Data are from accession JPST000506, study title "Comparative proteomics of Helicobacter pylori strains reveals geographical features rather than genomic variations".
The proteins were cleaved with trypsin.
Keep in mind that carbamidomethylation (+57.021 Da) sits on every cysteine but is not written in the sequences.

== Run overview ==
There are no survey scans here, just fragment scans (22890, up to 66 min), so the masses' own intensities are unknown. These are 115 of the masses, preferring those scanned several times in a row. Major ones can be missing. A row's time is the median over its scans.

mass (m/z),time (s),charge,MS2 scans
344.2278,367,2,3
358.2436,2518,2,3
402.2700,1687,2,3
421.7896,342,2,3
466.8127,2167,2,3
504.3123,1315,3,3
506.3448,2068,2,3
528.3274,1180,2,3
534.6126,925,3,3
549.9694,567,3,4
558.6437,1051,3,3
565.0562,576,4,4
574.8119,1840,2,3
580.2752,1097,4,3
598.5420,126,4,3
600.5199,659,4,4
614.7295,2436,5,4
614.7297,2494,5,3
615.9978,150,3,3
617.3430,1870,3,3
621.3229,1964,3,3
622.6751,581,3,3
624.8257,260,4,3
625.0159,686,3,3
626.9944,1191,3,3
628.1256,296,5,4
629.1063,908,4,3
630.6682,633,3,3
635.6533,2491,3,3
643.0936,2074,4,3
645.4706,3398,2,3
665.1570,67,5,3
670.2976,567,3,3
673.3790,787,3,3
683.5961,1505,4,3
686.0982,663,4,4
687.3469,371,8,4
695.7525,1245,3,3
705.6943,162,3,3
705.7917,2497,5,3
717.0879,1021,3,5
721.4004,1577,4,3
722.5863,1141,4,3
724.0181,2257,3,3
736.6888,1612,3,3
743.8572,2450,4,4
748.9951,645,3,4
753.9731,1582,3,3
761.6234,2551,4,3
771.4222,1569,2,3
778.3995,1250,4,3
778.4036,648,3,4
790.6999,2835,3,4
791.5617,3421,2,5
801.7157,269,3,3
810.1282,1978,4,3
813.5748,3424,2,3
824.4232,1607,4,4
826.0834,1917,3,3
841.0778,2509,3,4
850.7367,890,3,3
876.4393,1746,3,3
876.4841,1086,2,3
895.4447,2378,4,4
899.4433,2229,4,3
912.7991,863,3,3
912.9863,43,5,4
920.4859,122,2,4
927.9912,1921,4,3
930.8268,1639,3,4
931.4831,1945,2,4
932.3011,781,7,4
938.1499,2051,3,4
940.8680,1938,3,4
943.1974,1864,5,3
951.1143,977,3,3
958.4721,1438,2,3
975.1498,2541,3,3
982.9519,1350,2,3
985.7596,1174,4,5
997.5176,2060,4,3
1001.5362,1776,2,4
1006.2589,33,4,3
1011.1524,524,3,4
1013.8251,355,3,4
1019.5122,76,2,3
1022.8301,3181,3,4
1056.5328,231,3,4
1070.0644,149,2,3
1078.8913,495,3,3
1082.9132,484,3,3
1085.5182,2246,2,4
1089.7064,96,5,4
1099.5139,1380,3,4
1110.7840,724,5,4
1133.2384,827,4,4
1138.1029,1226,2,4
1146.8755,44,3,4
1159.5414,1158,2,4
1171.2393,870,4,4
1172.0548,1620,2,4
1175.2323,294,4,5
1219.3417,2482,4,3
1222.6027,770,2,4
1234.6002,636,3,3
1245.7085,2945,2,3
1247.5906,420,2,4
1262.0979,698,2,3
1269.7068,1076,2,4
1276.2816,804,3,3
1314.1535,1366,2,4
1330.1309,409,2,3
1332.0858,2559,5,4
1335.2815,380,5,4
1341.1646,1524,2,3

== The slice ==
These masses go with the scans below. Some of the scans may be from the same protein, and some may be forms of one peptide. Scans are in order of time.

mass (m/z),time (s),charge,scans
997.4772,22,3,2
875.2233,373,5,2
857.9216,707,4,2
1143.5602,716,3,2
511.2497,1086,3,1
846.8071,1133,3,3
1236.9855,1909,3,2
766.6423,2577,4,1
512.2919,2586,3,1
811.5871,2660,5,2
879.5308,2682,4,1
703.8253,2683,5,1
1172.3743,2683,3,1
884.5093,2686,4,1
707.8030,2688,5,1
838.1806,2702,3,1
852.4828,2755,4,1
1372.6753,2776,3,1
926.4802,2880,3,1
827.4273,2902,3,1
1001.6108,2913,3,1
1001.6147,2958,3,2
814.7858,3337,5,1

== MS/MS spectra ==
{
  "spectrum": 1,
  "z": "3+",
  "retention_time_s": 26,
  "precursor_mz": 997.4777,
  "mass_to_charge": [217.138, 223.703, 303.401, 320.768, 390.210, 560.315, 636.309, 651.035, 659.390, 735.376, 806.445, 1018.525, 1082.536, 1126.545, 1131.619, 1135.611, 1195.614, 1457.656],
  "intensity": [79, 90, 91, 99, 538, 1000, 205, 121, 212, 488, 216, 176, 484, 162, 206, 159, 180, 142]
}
Explained peaks:
| m/z | ion |
|---|---|
| 390.210 | y4 |
| 560.315 | y6 |
| 636.309 | b7 |
| 659.390 | y7 |
| 735.376 | b8 |
| 806.445 | y8 |
| 1018.525 | y10-CH4SO |
| 1082.536 | y10 |
| 1131.619 | y11-CH4SO |
| 1195.614 | y11 |
Interpretation: AVAGEAHVPFFSM[Oxidation]GGSSFIEM[Oxidation]FVGLGASR (confidence 90%)
Source protein: ATP-dependent zinc metalloprotease FtsH (ftsH, P71408)

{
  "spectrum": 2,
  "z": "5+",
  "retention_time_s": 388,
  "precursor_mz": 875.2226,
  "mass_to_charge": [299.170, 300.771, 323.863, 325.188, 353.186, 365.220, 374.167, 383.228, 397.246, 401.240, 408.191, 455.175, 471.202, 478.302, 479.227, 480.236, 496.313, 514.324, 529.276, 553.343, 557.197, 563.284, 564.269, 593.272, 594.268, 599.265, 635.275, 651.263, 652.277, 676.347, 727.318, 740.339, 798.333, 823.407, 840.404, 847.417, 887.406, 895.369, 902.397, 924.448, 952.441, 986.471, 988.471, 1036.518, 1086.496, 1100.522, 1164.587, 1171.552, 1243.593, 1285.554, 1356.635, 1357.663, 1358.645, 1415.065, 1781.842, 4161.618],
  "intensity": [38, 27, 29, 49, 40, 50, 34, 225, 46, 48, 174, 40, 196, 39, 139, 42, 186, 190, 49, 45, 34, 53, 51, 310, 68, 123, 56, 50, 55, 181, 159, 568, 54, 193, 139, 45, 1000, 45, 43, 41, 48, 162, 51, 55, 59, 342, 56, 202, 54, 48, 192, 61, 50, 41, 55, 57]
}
Explained peaks: none
Interpretation: unknown

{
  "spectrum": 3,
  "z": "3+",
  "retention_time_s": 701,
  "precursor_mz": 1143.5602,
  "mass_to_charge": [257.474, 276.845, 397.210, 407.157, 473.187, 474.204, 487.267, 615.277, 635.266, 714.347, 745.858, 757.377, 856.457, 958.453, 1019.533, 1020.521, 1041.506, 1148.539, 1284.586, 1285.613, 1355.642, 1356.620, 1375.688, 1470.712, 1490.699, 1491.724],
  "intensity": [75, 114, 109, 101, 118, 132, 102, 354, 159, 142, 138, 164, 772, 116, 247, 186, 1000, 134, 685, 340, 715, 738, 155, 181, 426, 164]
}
Explained peaks:
| m/z | ion |
|---|---|
| 397.210 | y3 |
| 407.157 | int. YEN |
| 473.187 | int. DIED |
| 615.277 | y5 |
| 714.347 | y6 |
| 745.858 | b12^2 |
| 757.377 | b6 |
| 856.457 | b7 |
| 1019.533 | b8 |
| 1041.506 | y9 |
| 1148.539 | b9 |
| 1284.586 | y11 |
| 1355.642 | y12 |
| 1375.688 | b11 |
| 1490.699 | b12 |
Interpretation: RTEIQEVYENIDIEDLIANEPMVVSMSYK (confidence 90%)
Source protein: DNA gyrase subunit A (gyrA, A0AAE7PJA6)

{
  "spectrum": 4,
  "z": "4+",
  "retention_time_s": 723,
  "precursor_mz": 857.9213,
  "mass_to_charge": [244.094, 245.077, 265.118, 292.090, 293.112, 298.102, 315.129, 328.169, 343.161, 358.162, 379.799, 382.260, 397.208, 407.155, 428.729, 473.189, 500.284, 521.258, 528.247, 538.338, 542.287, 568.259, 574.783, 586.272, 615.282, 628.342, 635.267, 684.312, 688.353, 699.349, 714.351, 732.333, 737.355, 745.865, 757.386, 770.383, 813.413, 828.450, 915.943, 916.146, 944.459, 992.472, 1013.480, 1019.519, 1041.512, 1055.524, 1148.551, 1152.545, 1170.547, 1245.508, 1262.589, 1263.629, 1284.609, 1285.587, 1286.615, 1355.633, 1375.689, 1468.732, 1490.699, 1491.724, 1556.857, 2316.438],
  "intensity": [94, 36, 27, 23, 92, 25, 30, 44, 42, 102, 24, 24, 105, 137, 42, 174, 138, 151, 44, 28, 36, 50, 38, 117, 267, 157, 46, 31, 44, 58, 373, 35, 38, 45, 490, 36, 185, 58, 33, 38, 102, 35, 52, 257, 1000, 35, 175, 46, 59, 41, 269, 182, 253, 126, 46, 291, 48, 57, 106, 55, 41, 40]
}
The same neutral mass as scan 3, at another charge and at about the same time. Recurring here: scan 3's b12, b12^2, y3, y5, y6, y9, y11 and y12.
Explained peaks:
| m/z | ion |
|---|---|
| 244.094 | int. EN |
| 245.077 | int. ED |
| 265.118 | int. YE-CO |
| 293.112 | int. YE |
| 315.129 | int. ANE |
| 328.169 | int. PMV |
| 343.161 | int. NID |
| 358.162 | int. DIE |
| 397.208 | y3 |
| 407.155 | int. YEN |
| 428.729 | b7^2 |
| 473.189 | int. DIED |
| 500.284 | b4 |
| 521.258 | y9^2 |
| 528.247 | y4 |
| 574.783 | b9^2 |
| 615.282 | y5 |
| 628.342 | b5 |
| 688.353 | b11^2 |
| 714.351 | y6 |
| 737.355 | b12-NH3^2 |
| 745.865 | b12^2 |
| 757.386 | b6 |
| 813.413 | y7 |
| 944.459 | y8 |
| 1019.519 | b8 |
| 1041.512 | y9 |
| 1148.551 | b9 |
| 1152.545 | y10-H2O |
| 1170.547 | y10 |
| 1262.589 | b10 |
| 1284.609 | y11 |
| 1355.633 | y12 |
| 1375.689 | b11 |
| 1468.732 | y13 |
| 1490.699 | b12 |
Interpretation: RTEIQEVYENIDIEDLIANEPMVVSMSYK (confidence 99%)
Source protein: DNA gyrase subunit A (gyrA, A0AAE7PJA6)

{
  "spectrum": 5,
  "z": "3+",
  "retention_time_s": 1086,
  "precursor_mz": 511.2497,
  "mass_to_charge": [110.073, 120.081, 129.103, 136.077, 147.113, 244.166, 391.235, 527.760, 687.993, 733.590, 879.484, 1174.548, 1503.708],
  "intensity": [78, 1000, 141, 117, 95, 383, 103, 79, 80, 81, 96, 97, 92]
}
Explained peaks:
| m/z | ion |
|---|---|
| 120.081 | immonium F |
| 129.103 | y1-H2O |
| 136.077 | immonium Y |
| 147.113 | y1 |
| 244.166 | y2 |
| 391.235 | y3 |
Interpretation: MYYEFFFIFPK (confidence 90%)
Source protein: Ribosomal protein L11 methyltransferase (prmA, Q9ZM65)

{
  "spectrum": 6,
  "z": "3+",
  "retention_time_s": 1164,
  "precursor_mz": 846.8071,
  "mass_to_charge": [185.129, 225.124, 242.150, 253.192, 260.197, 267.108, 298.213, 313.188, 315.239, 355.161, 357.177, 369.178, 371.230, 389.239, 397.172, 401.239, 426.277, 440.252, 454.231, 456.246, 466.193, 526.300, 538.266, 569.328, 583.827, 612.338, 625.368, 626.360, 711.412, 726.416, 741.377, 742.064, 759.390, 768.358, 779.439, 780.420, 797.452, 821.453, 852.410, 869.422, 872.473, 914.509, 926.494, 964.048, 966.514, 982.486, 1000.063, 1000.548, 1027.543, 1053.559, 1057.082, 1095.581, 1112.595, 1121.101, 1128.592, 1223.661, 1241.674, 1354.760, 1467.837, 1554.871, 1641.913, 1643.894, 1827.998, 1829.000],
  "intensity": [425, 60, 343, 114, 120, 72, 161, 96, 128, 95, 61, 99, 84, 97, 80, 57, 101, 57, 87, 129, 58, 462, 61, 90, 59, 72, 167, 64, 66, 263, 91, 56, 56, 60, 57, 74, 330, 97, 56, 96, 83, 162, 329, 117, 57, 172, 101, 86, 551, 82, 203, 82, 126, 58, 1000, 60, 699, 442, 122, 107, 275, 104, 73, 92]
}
Explained peaks:
| m/z | ion |
|---|---|
| 185.129 | b2 |
| 242.150 | int. LQ |
| 260.197 | y2 |
| 267.108 | int. HE |
| 298.213 | b3 |
| 313.188 | y5^2 |
| 371.230 | y3-H2O |
| 389.239 | y3 |
| 401.239 | int. SSLL |
| 526.300 | y4 |
| 612.338 | y11-H2O^2 |
| 625.368 | y5 |
| 726.416 | y6 |
| 779.439 | b8-H2O |
| 780.420 | b8-NH3 |
| 797.452 | b8 |
| 821.453 | y15^2 |
| 914.509 | y17^2 |
| 926.494 | y8 |
| 964.048 | y18^2 |
| 1027.543 | y9 |
| 1053.559 | b11-NH3 |
| 1128.592 | y10 |
| 1223.661 | y11-H2O |
| 1241.674 | y11 |
| 1354.760 | y12 |
| 1467.837 | y13 |
| 1554.871 | y14 |
| 1641.913 | y15 |
| 1827.998 | y17 |
| 1829.000 | y17 M+1 |
Interpretation: IALQNAVSVSSLLLTTEATVHEIK picked at isotope +1 (confidence 90%)
Source protein: Chaperonin GroEL (groEL, P42383)

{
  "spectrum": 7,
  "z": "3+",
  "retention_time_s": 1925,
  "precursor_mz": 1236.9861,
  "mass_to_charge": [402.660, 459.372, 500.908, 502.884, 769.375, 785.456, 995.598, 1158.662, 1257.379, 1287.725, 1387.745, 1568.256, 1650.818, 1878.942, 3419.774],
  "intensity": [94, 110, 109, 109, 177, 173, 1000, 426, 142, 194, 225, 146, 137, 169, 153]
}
Explained peaks:
| m/z | ion |
|---|---|
| 769.375 | b13^2 |
| 785.456 | y7 |
| 995.598 | y9 |
| 1158.662 | y10 |
| 1387.745 | y12 |
| 1650.818 | b14 |
Interpretation: LLAEAFDHFVEHQLINPTFVTQYPIEISPLAR (confidence 60%)
Source protein: Lysine--tRNA ligase (lysS, P56126), if the peptide is right

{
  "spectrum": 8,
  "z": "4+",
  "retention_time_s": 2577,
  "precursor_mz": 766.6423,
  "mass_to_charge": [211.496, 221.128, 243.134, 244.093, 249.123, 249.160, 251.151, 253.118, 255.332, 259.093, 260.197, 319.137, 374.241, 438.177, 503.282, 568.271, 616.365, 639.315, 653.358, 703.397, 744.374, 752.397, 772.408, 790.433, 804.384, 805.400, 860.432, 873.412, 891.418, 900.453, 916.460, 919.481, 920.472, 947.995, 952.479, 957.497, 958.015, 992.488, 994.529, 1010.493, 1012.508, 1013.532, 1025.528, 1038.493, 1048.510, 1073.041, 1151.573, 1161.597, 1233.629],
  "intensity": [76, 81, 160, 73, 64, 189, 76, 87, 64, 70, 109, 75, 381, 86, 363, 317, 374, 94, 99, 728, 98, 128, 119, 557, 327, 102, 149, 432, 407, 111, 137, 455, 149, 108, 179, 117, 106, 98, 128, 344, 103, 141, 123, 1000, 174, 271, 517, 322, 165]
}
Explained peaks:
| m/z | ion |
|---|---|
| 243.134 | int. EL |
| 244.093 | int. EN |
| 251.151 | int. HL |
| 259.093 | int. EE |
| 260.197 | y2 |
| 374.241 | y3 |
| 503.282 | y4 |
| 616.365 | y5 |
| 703.397 | y6 |
| 772.408 | y7-H2O |
| 790.433 | y7 |
| 804.384 | b6 |
| 873.412 | b7-H2O |
| 891.418 | b7 |
| 900.453 | y16^2 |
| 916.460 | b15^2 |
| 919.481 | y8 |
| 947.995 | y17-H2O^2 |
| 1010.493 | a8 |
| 1013.532 | y18^2 |
| 1038.493 | b8 |
| 1048.510 | y9 |
| 1073.041 | b18^2 |
| 1151.573 | b9 |
| 1161.597 | y10 |
Interpretation: ERELFESFLLDTTHLALEESSLENLK (confidence 99%)
Source protein: Ribosomal protein L11 methyltransferase (prmA, Q9ZM65)

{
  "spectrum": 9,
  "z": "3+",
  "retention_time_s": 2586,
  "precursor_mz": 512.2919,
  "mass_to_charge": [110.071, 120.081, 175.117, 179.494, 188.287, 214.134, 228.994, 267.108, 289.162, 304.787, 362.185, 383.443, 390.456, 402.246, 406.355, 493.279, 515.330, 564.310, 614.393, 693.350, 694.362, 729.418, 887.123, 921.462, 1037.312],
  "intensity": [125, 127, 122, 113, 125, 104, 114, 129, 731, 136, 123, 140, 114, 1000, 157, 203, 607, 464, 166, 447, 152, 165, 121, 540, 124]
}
Explained peaks:
| m/z | ion |
|---|---|
| 110.071 | immonium H |
| 175.117 | y1 |
| 267.108 | b2 |
| 289.162 | y3 |
| 362.185 | b3-H2O |
| 402.246 | y4 |
| 493.279 | b4 |
| 515.330 | y5 |
| 564.310 | b5 |
| 614.393 | y6 |
| 693.350 | b6 |
| 729.418 | y7 |
| 921.462 | b8 |
Interpretation: HELIAEIDVLLGGR (confidence 99%)
Source protein: ATP-dependent zinc metalloprotease FtsH (ftsH, P71408)

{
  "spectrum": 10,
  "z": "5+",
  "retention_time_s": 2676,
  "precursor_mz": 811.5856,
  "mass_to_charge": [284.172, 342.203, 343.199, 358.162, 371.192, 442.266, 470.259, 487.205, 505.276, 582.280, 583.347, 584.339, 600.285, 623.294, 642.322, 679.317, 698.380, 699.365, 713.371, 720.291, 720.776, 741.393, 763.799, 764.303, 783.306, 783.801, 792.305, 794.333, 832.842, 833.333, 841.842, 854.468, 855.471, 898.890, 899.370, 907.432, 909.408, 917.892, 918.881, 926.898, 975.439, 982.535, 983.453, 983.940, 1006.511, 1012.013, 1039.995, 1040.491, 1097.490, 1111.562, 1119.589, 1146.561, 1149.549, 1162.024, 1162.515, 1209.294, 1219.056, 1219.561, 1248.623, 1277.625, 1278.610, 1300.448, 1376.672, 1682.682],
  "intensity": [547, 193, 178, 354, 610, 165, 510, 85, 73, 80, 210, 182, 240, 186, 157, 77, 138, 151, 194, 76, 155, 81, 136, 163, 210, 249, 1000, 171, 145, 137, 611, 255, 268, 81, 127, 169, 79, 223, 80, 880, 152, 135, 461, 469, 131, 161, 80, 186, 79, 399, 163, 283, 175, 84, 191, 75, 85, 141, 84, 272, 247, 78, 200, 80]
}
Explained peaks:
| m/z | ion |
|---|---|
| 284.172 | y2 |
| 342.203 | int. EIV |
| 343.199 | a4 |
| 358.162 | int. LED |
| 371.192 | b4 |
| 442.266 | a5 |
| 470.259 | b5 |
| 487.205 | int. ELED |
| 583.347 | b6 |
| 623.294 | y5 |
| 698.380 | b7 |
| 720.291 | y12^2 |
| 763.799 | y13^2 |
| 764.303 | y13^2 M+1 |
| 783.306 | y14-H2O^2 |
| 783.801 | y14-NH3^2 |
| 792.305 | y14^2 |
| 832.842 | y15-H2O^2 |
| 833.333 | y15-NH3^2 |
| 841.842 | y15^2 |
| 854.468 | b9 |
| 855.471 | b9 M+1 |
| 917.892 | y17-H2O^2 |
| 926.898 | y17^2 |
| 975.439 | y8 |
| 983.453 | y18^2 |
| 1039.995 | y19^2 |
| 1040.491 | y19^2 M+1 |
| 1097.490 | y20^2 |
| 1146.561 | b11 |
| 1162.024 | y21^2 |
| 1277.625 | b12 |
| 1376.672 | b13 |
| 1682.682 | y15 |
Interpretation: GAEIVLDGVEYMVLELEDILGIVGSGSCCHTNSHDHK (confidence 99%)
Source protein: 10 kDa chaperonin (hspA, Q6A0R4)

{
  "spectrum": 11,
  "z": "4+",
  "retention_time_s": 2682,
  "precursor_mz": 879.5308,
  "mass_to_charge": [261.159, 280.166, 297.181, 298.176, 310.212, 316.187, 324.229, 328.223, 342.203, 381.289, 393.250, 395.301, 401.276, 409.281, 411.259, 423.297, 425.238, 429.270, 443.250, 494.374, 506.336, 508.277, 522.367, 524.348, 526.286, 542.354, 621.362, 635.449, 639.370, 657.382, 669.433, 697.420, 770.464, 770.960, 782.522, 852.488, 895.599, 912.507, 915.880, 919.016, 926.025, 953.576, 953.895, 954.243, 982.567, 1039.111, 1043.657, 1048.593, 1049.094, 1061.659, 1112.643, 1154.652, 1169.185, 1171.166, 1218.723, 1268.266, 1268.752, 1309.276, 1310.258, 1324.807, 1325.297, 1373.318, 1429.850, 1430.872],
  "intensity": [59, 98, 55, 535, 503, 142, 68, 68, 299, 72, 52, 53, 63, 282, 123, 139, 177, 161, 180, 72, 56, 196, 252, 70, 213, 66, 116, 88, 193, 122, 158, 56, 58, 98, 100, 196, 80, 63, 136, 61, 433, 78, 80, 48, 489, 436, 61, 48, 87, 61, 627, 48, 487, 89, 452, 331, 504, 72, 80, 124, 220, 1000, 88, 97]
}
Explained peaks:
| m/z | ion |
|---|---|
| 261.159 | int. LF |
| 298.176 | int. LTT-H2O |
| 310.212 | int. PLV |
| 316.187 | int. LTT |
| 324.229 | int. LLP |
| 328.223 | int. ILT |
| 342.203 | b3 |
| 409.281 | int. PLVV |
| 423.297 | int. LPLV |
| 425.238 | b4-H2O |
| 429.270 | int. ILTT |
| 443.250 | b4 |
| 522.367 | int. PLVVL |
| 526.286 | b5-H2O |
| 639.370 | b6-H2O |
| 657.382 | b6 |
| 669.433 | int. PLVVLF |
| 697.420 | y11^2 |
| 770.464 | b7 |
| 770.960 | y12^2 |
| 852.488 | y13^2 |
| 912.507 | y7 |
| 915.880 | y22^3 |
| 926.025 | y14^2 |
| 953.576 | y23^3 |
| 982.567 | y15^2 |
| 1039.111 | y16^2 |
| 1061.659 | b10-H2O |
| 1112.643 | y17^2 |
| 1169.185 | y18^2 |
| 1218.723 | y19^2 |
| 1268.266 | y20^2 |
| 1324.807 | y21^2 |
| 1373.318 | y22^2 |
| 1429.850 | y23^2 |
Interpretation: DILTTLLPLVVLFLIFYFLIVRPQRQQQK (confidence 99%)
Source protein: Sec translocon accessory complex subunit YajC (yajC, O26075)

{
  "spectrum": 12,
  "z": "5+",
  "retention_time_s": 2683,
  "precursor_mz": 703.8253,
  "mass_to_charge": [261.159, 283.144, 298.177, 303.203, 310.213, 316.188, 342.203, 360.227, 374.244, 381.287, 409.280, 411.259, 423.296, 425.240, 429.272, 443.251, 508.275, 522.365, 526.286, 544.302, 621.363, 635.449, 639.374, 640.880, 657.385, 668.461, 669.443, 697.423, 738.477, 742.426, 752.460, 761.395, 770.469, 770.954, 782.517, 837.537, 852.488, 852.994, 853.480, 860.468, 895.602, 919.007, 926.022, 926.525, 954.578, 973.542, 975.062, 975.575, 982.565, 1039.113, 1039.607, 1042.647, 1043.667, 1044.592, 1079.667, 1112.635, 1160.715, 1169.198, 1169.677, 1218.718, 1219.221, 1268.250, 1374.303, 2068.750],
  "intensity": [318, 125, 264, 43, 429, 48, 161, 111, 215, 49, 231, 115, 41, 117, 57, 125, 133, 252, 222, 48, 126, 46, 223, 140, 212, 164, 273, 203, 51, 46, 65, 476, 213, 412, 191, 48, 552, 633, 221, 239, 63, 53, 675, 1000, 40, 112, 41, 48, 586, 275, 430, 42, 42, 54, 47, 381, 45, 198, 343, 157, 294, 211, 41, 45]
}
Same neutral mass as scan 11, at another charge and at about the same time. Shared peaks include scan 11's y13^2, y14^2, y15^2, y16^2, y17^2, y18^2, y19^2 and y20^2.
Explained peaks:
| m/z | ion |
|---|---|
| 261.159 | int. LF |
| 298.177 | int. LTT-H2O |
| 310.213 | int. PLV |
| 316.188 | int. LTT |
| 342.203 | b3 |
| 360.227 | int. VLF |
| 374.244 | int. LFL |
| 409.280 | int. PLVV |
| 423.296 | int. LPLV |
| 425.240 | b4-H2O |
| 429.272 | int. ILTT |
| 443.251 | b4 |
| 522.365 | int. PLVVL |
| 526.286 | b5-H2O |
| 544.302 | b5 |
| 639.374 | b6-H2O |
| 640.880 | y10^2 |
| 657.385 | b6 |
| 697.423 | y11^2 |
| 752.460 | b7-H2O |
| 770.469 | b7 |
| 770.954 | y12^2 |
| 852.488 | y13^2 |
| 852.994 | y13^2 M+1 |
| 926.022 | y14^2 |
| 926.525 | y14^2 M+1 |
| 982.565 | y15^2 |
| 1039.113 | y16^2 |
| 1039.607 | y16^2 M+1 |
| 1079.667 | b10 |
| 1112.635 | y17^2 |
| 1160.715 | b11-H2O |
| 1169.198 | y18^2 |
| 1218.718 | y19^2 |
| 1219.221 | y19^2 M+1 |
| 1268.250 | y20^2 |
Interpretation: DILTTLLPLVVLFLIFYFLIVRPQRQQQK (confidence 99%)
Source protein: Sec translocon accessory complex subunit YajC (yajC, O26075)

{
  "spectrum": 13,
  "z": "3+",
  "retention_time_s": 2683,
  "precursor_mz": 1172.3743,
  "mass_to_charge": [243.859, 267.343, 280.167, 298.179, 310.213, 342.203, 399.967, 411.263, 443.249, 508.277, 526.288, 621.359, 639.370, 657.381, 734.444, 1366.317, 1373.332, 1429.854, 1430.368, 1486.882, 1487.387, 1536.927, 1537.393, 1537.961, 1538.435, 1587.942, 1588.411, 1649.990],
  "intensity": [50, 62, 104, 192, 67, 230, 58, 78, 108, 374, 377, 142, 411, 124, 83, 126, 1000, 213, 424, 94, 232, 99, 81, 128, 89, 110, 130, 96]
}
Same neutral mass as scan 11, in a different charge state and at about the same time. The peaks in common include that scan's b3, b4, b6, y22^2 and y23^2.
Explained peaks:
| m/z | ion |
|---|---|
| 310.213 | int. PLV |
| 342.203 | b3 |
| 443.249 | b4 |
| 526.288 | b5-H2O |
| 639.370 | b6-H2O |
| 657.381 | b6 |
| 1373.332 | y22^2 |
| 1429.854 | y23^2 |
| 1536.927 | y25^2 |
Interpretation: DILTTLLPLVVLFLIFYFLIVRPQRQQQK (confidence 60%)
Source protein: Sec translocon accessory complex subunit YajC (yajC, O26075), if the peptide is right

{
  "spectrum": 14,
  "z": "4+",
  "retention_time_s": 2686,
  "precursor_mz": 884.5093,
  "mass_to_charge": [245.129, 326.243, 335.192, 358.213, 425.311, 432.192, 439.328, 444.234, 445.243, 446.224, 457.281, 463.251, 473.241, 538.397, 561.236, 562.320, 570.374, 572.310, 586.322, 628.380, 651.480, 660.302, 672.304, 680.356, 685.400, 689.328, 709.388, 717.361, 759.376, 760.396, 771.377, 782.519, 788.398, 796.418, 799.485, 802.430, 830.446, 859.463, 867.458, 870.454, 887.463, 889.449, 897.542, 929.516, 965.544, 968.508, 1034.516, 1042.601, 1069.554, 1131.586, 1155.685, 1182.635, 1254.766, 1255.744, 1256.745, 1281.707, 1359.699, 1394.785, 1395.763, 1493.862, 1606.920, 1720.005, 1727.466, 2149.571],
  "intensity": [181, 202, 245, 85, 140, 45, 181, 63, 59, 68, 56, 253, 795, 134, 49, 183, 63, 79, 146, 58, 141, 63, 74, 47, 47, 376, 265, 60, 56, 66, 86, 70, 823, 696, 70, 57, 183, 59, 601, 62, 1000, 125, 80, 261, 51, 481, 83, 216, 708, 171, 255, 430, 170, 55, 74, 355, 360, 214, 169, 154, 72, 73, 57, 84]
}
Explained peaks:
| m/z | ion |
|---|---|
| 245.129 | int. PF |
| 326.243 | int. LVL |
| 335.192 | y3 |
| 358.213 | int. PFI |
| 425.311 | int. VLLV |
| 432.192 | int. SMNV |
| 439.328 | int. LVLL |
| 444.234 | b8^2 |
| 445.243 | y4-H2O |
| 446.224 | y4-NH3 |
| 457.281 | int. VPFI |
| 463.251 | y4 |
| 473.241 | int. PFID |
| 562.320 | y5 |
| 586.322 | int. PFIDI |
| 672.304 | b6-NH3 |
| 680.356 | b12^2 |
| 689.328 | b6 |
| 709.388 | y6 |
| 717.361 | int. PFIDIM |
| 771.377 | b7-NH3 |
| 788.398 | b7 |
| 796.418 | y7 |
| 867.458 | y8 |
| 887.463 | b8 |
| 968.508 | y9 |
| 1069.554 | y10 |
| 1131.586 | b10 |
| 1182.635 | y11 |
| 1281.707 | y12 |
| 1359.699 | b12 |
| 1394.785 | y13 |
| 1493.862 | y14 |
Interpretation: KVESMNVVPFIDIMLVLLVIVLTTASFVQTSK (confidence 90%)
Source protein: Biopolymer transporter ExbD (F7218_03230, A0A0K9MPI7)

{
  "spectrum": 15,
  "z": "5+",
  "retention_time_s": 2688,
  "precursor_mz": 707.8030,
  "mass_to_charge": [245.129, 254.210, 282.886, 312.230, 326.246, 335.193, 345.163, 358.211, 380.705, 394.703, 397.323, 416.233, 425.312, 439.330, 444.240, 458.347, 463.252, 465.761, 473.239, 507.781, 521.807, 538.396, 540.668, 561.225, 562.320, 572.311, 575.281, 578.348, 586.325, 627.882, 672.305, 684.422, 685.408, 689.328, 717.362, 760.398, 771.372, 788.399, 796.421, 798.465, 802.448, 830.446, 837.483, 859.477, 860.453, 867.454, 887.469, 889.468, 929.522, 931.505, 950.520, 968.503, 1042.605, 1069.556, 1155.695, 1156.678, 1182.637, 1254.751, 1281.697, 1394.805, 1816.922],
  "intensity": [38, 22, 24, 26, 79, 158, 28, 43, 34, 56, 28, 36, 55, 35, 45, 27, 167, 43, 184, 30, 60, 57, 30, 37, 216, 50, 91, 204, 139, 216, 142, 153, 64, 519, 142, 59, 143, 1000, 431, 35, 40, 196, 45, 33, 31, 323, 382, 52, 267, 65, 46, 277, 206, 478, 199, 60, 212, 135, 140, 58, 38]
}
Same neutral mass as scan 14, at another charge and at about the same time. Recurring here: scan 14's y5, y7, y8, y9, y10, y11, y12 and y13.
Explained peaks:
| m/z | ion |
|---|---|
| 245.129 | int. PF |
| 312.230 | int. VIV |
| 326.246 | int. LVL |
| 335.193 | y3 |
| 345.163 | b6^2 |
| 358.211 | int. PFI |
| 394.703 | b7^2 |
| 425.312 | int. VLLV |
| 439.330 | int. LVLL |
| 444.240 | b4 |
| 463.252 | y4 |
| 473.239 | int. PFID |
| 562.320 | y5 |
| 575.281 | b5 |
| 586.325 | int. PFIDI |
| 672.305 | b6-NH3 |
| 689.328 | b6 |
| 717.362 | int. PFIDIM |
| 760.398 | a7 |
| 771.372 | b7-NH3 |
| 788.399 | b7 |
| 796.421 | y7 |
| 859.477 | a8 |
| 867.454 | y8 |
| 887.469 | b8 |
| 968.503 | y9 |
| 1069.556 | y10 |
| 1182.637 | y11 |
| 1281.697 | y12 |
| 1394.805 | y13 |
Interpretation: KVESMNVVPFIDIMLVLLVIVLTTASFVQTSK (confidence 90%)
Source protein: Biopolymer transporter ExbD (F7218_03230, A0A0K9MPI7)

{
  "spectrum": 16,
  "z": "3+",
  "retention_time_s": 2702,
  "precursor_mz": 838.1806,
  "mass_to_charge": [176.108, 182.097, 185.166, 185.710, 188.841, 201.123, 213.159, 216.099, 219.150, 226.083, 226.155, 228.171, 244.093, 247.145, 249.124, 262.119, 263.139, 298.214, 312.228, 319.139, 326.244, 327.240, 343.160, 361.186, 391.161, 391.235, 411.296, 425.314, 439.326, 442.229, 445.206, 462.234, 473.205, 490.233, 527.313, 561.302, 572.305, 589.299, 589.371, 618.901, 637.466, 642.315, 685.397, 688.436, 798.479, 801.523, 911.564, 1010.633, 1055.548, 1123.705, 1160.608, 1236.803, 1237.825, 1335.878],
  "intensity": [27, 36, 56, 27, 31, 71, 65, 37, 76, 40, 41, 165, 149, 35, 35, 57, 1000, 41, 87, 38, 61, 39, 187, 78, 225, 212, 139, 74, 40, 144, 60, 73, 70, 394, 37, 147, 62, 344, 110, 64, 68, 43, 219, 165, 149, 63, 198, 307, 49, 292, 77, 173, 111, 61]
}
Explained peaks:
| m/z | ion |
|---|---|
| 185.166 | int. IV-CO |
| 213.159 | int. IV |
| 216.099 | int. NE-CO |
| 219.150 | a2 |
| 226.083 | int. NE-H2O |
| 226.155 | int. KP |
| 228.171 | int. VK |
| 244.093 | int. NE |
| 247.145 | b2 |
| 262.119 | int. FN |
| 263.139 | y2 |
| 298.214 | int. VVV |
| 312.228 | int. LVV |
| 326.244 | int. LIV |
| 327.240 | int. VVK |
| 343.160 | int. NEV |
| 361.186 | b3 |
| 391.161 | int. FNE |
| 391.235 | y3 |
| 411.296 | int. LVVV |
| 425.314 | int. VILV |
| 439.326 | int. ILIV |
| 462.234 | a4 |
| 473.205 | b4-NH3 |
| 490.233 | b4 |
| 561.302 | a5 |
| 589.299 | b5 |
| 589.371 | y5 |
| 685.397 | int. PTILM[Oxidation]I |
| 688.436 | y6 |
| 801.523 | y7 |
| 1160.608 | b10 |
Interpretation: VFNEVPTILM[Oxidation]ILIVILVVVKPF (confidence 90%)
Source protein: a variant or close relative of Protoporphyrinogen IX oxidase (HP_1484, O26018)

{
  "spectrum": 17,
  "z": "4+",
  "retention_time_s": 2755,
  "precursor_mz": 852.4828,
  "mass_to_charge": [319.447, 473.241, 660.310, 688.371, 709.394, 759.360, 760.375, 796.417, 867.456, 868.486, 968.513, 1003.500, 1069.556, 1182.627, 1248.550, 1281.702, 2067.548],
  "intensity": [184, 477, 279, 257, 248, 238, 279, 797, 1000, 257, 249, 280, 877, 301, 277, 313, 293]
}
Compared with scan 15, the neutral mass is about 128.08 Da lighter. Shared peaks include scan 15's y7, y8, y9, y10, y11 and y12. Moved by the same mass: that scan's b7 to 660.310 (b6 here).
Explained peaks:
| m/z | ion |
|---|---|
| 473.241 | int. PFID |
| 660.310 | b6 |
| 709.394 | y6 |
| 759.360 | b7 |
| 796.417 | y7 |
| 867.456 | y8 |
| 968.513 | y9 |
| 1003.500 | b9 |
| 1069.556 | y10 |
| 1182.627 | y11 |
| 1281.702 | y12 |
Interpretation: VESMNVVPFIDIMLVLLVIVLTTASFVQTSK (confidence 90%)
Source protein: Biopolymer transporter ExbD (F7218_03230, A0A0K9MPI7)

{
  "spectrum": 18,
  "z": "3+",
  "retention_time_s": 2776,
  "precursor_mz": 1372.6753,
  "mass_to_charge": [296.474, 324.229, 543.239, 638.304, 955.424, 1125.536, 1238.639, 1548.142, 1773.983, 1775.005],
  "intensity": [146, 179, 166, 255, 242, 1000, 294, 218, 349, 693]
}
Explained peaks:
| m/z | ion |
|---|---|
| 324.229 | int. PIL |
| 638.304 | y5 |
| 955.424 | y7 |
| 1125.536 | y9 |
| 1773.983 | y15 |
Interpretation: INYSGFSESNFFTDMLGWLMPILVILGLWMFMANR picked at isotope +2 (confidence 25%); else IN[Deamidated]YSGFSESNFFTDMLGWLMPILVILGLWMFMANR picked at isotope +1 (confidence 15%); else INYSGFSESN[Deamidated]FFTDMLGWLMPILVILGLWMFMANR picked at isotope +1 (confidence 15%)
Either deamidation, or the instrument picked a heavier isotope.
Source protein: ATP-dependent zinc metalloprotease FtsH (ftsH, P71408), if the peptide is right

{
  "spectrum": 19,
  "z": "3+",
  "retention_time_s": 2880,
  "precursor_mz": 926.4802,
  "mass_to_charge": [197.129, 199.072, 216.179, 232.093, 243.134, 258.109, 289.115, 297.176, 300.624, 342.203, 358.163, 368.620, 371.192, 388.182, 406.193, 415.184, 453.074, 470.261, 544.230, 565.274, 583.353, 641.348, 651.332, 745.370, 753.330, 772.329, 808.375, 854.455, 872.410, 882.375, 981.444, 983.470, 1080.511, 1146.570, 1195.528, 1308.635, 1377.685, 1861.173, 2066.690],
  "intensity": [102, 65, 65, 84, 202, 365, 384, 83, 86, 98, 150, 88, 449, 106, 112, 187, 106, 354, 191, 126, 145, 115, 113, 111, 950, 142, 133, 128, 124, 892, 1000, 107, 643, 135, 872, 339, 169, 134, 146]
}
Against scan 10, this peptide measures about 1276.47 Da lighter. The peaks in common include scan 10's b4, b5, b9 and b11.
Explained peaks:
| m/z | ion |
|---|---|
| 232.093 | y3-H2O |
| 258.109 | b3 |
| 289.115 | y4-H2O |
| 342.203 | int. EIV |
| 358.163 | int. LED |
| 371.192 | b4 |
| 388.182 | y5-H2O |
| 406.193 | y5 |
| 470.261 | b5 |
| 854.455 | b9 |
| 1146.570 | b11 |
Interpretation: GAEIVLDGVEYMVLELEDILGIVGSGS (confidence 90%)
Source protein: 10 kDa chaperonin (hspA, Q6A0R4)

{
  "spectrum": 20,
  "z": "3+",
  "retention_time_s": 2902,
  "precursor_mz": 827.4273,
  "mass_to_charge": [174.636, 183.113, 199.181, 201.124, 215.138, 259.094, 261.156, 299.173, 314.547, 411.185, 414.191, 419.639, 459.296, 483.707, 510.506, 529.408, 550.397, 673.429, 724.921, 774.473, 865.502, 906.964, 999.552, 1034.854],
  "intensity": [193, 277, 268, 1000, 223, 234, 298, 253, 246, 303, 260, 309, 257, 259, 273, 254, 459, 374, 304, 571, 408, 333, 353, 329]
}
Explained peaks: none
Interpretation: unknown

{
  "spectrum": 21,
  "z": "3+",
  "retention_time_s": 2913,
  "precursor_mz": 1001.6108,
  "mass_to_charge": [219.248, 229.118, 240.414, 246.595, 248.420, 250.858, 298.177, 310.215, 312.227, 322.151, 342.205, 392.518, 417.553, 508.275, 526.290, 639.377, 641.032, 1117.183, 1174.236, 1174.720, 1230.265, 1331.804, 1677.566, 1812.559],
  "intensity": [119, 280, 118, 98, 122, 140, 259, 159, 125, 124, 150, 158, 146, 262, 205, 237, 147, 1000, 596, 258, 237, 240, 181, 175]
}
Explained peaks:
| m/z | ion |
|---|---|
| 229.118 | b2 |
| 310.215 | int. PLV |
| 312.227 | int. LVV |
| 342.205 | b3 |
| 526.290 | b5-H2O |
| 639.377 | b6-H2O |
| 1117.183 | y18^2 |
| 1230.265 | y20^2 |
Interpretation: DILTTLLPLVVLFLIFYFLIVRPQR (confidence 60%)
Source protein: Sec translocon accessory complex subunit YajC (yajC, O26075), if the peptide is right

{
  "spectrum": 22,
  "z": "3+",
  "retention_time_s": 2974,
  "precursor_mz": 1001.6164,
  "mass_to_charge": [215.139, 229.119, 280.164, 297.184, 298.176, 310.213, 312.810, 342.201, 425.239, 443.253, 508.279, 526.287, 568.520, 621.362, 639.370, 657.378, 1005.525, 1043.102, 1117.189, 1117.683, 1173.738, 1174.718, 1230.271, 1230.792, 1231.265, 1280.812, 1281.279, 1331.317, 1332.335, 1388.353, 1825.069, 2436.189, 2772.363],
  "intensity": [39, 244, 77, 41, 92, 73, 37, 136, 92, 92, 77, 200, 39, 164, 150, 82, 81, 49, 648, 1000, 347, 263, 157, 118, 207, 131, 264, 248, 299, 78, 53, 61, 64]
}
Relative to scan 12, the neutral mass is about 512.26 Da lighter. The peaks in common include that scan's b3, b4 and b6.
Explained peaks:
| m/z | ion |
|---|---|
| 215.139 | int. LT |
| 229.119 | b2 |
| 310.213 | int. PLV |
| 342.201 | b3 |
| 425.239 | b4-H2O |
| 443.253 | b4 |
| 526.287 | b5-H2O |
| 639.370 | b6-H2O |
| 657.378 | b6 |
| 1117.189 | y18^2 |
| 1117.683 | y18^2 M+1 |
| 1173.738 | y19^2 |
| 1230.271 | y20^2 |
| 1280.812 | y21^2 |
| 1331.317 | y22^2 |
| 1825.069 | y14 |
Interpretation: DILTTLLPLVVLFLIFYFLIVRPQR (confidence 90%)
Source protein: Sec translocon accessory complex subunit YajC (yajC, O26075)

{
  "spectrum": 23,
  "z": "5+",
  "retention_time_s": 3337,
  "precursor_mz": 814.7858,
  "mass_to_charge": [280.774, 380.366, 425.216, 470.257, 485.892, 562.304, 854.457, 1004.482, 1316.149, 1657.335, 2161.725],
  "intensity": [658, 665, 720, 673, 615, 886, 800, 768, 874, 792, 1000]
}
Explained peaks:
| m/z | ion |
|---|---|
| 470.257 | b5 |
| 854.457 | b9 |
Interpretation: GAEIVLDGVEYM[Oxidation]VLELEDILGIVGSGSCCHTNSHDHK (confidence 60%)
Source protein: 10 kDa chaperonin (hspA, Q6A0R4), if the peptide is right

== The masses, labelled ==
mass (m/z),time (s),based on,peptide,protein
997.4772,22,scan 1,AVAGEAHVPFFSM[Oxidation]GGSSFIEM[Oxidation]FVGLGASR,ftsH
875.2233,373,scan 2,unlabelled,-
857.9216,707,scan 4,RTEIQEVYENIDIEDLIANEPMVVSMSYK,gyrA
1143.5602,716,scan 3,RTEIQEVYENIDIEDLIANEPMVVSMSYK,gyrA
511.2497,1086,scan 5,MYYEFFFIFPK,prmA
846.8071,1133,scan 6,IALQNAVSVSSLLLTTEATVHEIK picked at isotope +1,groEL
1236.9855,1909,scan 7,LLAEAFDHFVEHQLINPTFVTQYPIEISPLAR (uncertain),"lysS, if the peptide is right"
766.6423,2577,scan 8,ERELFESFLLDTTHLALEESSLENLK,prmA
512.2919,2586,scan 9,HELIAEIDVLLGGR,ftsH
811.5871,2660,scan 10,GAEIVLDGVEYMVLELEDILGIVGSGSCCHTNSHDHK,hspA
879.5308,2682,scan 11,DILTTLLPLVVLFLIFYFLIVRPQRQQQK,yajC
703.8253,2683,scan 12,DILTTLLPLVVLFLIFYFLIVRPQRQQQK,yajC
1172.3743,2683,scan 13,DILTTLLPLVVLFLIFYFLIVRPQRQQQK (uncertain),"yajC, if the peptide is right"
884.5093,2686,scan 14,KVESMNVVPFIDIMLVLLVIVLTTASFVQTSK,Biopolymer transporter ExbD (A0A0K9MPI7)
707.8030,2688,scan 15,KVESMNVVPFIDIMLVLLVIVLTTASFVQTSK,Biopolymer transporter ExbD (A0A0K9MPI7)
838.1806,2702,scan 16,VFNEVPTILM[Oxidation]ILIVILVVVKPF,a variant or close relative of HP_1484
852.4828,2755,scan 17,VESMNVVPFIDIMLVLLVIVLTTASFVQTSK,Biopolymer transporter ExbD (A0A0K9MPI7)
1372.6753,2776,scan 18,INYSGFSESNFFTDMLGWLMPILVILGLWMFMANR picked at isotope +2 (only a guess),"ftsH, if the peptide is right"
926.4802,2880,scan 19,GAEIVLDGVEYMVLELEDILGIVGSGS,hspA
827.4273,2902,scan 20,unlabelled,-
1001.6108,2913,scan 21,DILTTLLPLVVLFLIFYFLIVRPQR (uncertain),"yajC, if the peptide is right"
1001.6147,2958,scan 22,DILTTLLPLVVLFLIFYFLIVRPQR,yajC
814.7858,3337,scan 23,GAEIVLDGVEYM[Oxidation]VLELEDILGIVGSGSCCHTNSHDHK (uncertain),"hspA, if the peptide is right"

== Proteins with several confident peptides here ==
- Scans 1 and 9: 2 peptides of ATP-dependent zinc metalloprotease FtsH (ftsH, P71408). These scans cover residues 222-250 and 481-494 of its 632 residues. Scan 18 may belong here too.
- Scans 5 and 8: 2 peptides of Ribosomal protein L11 methyltransferase (prmA, Q9ZM65). These scans cover residues 5-41 of its 329 residues.
- Scans 10 and 19: 2 peptides of 10 kDa chaperonin (hspA, Q6A0R4). These scans cover residues 67-103 of its 118 residues. Scan 23 may belong here too.
- Scans 11, 12 and 22: 2 peptides of Sec translocon accessory complex subunit YajC (yajC, O26075). These scans cover residues 6-34 of its 127 residues. Scans 13 and 21 may belong here too.
- Scans 14, 15 and 17: 2 peptides of Biopolymer transporter ExbD (F7218_03230, A0A0K9MPI7). These scans cover residues 3-34 of its 133 residues.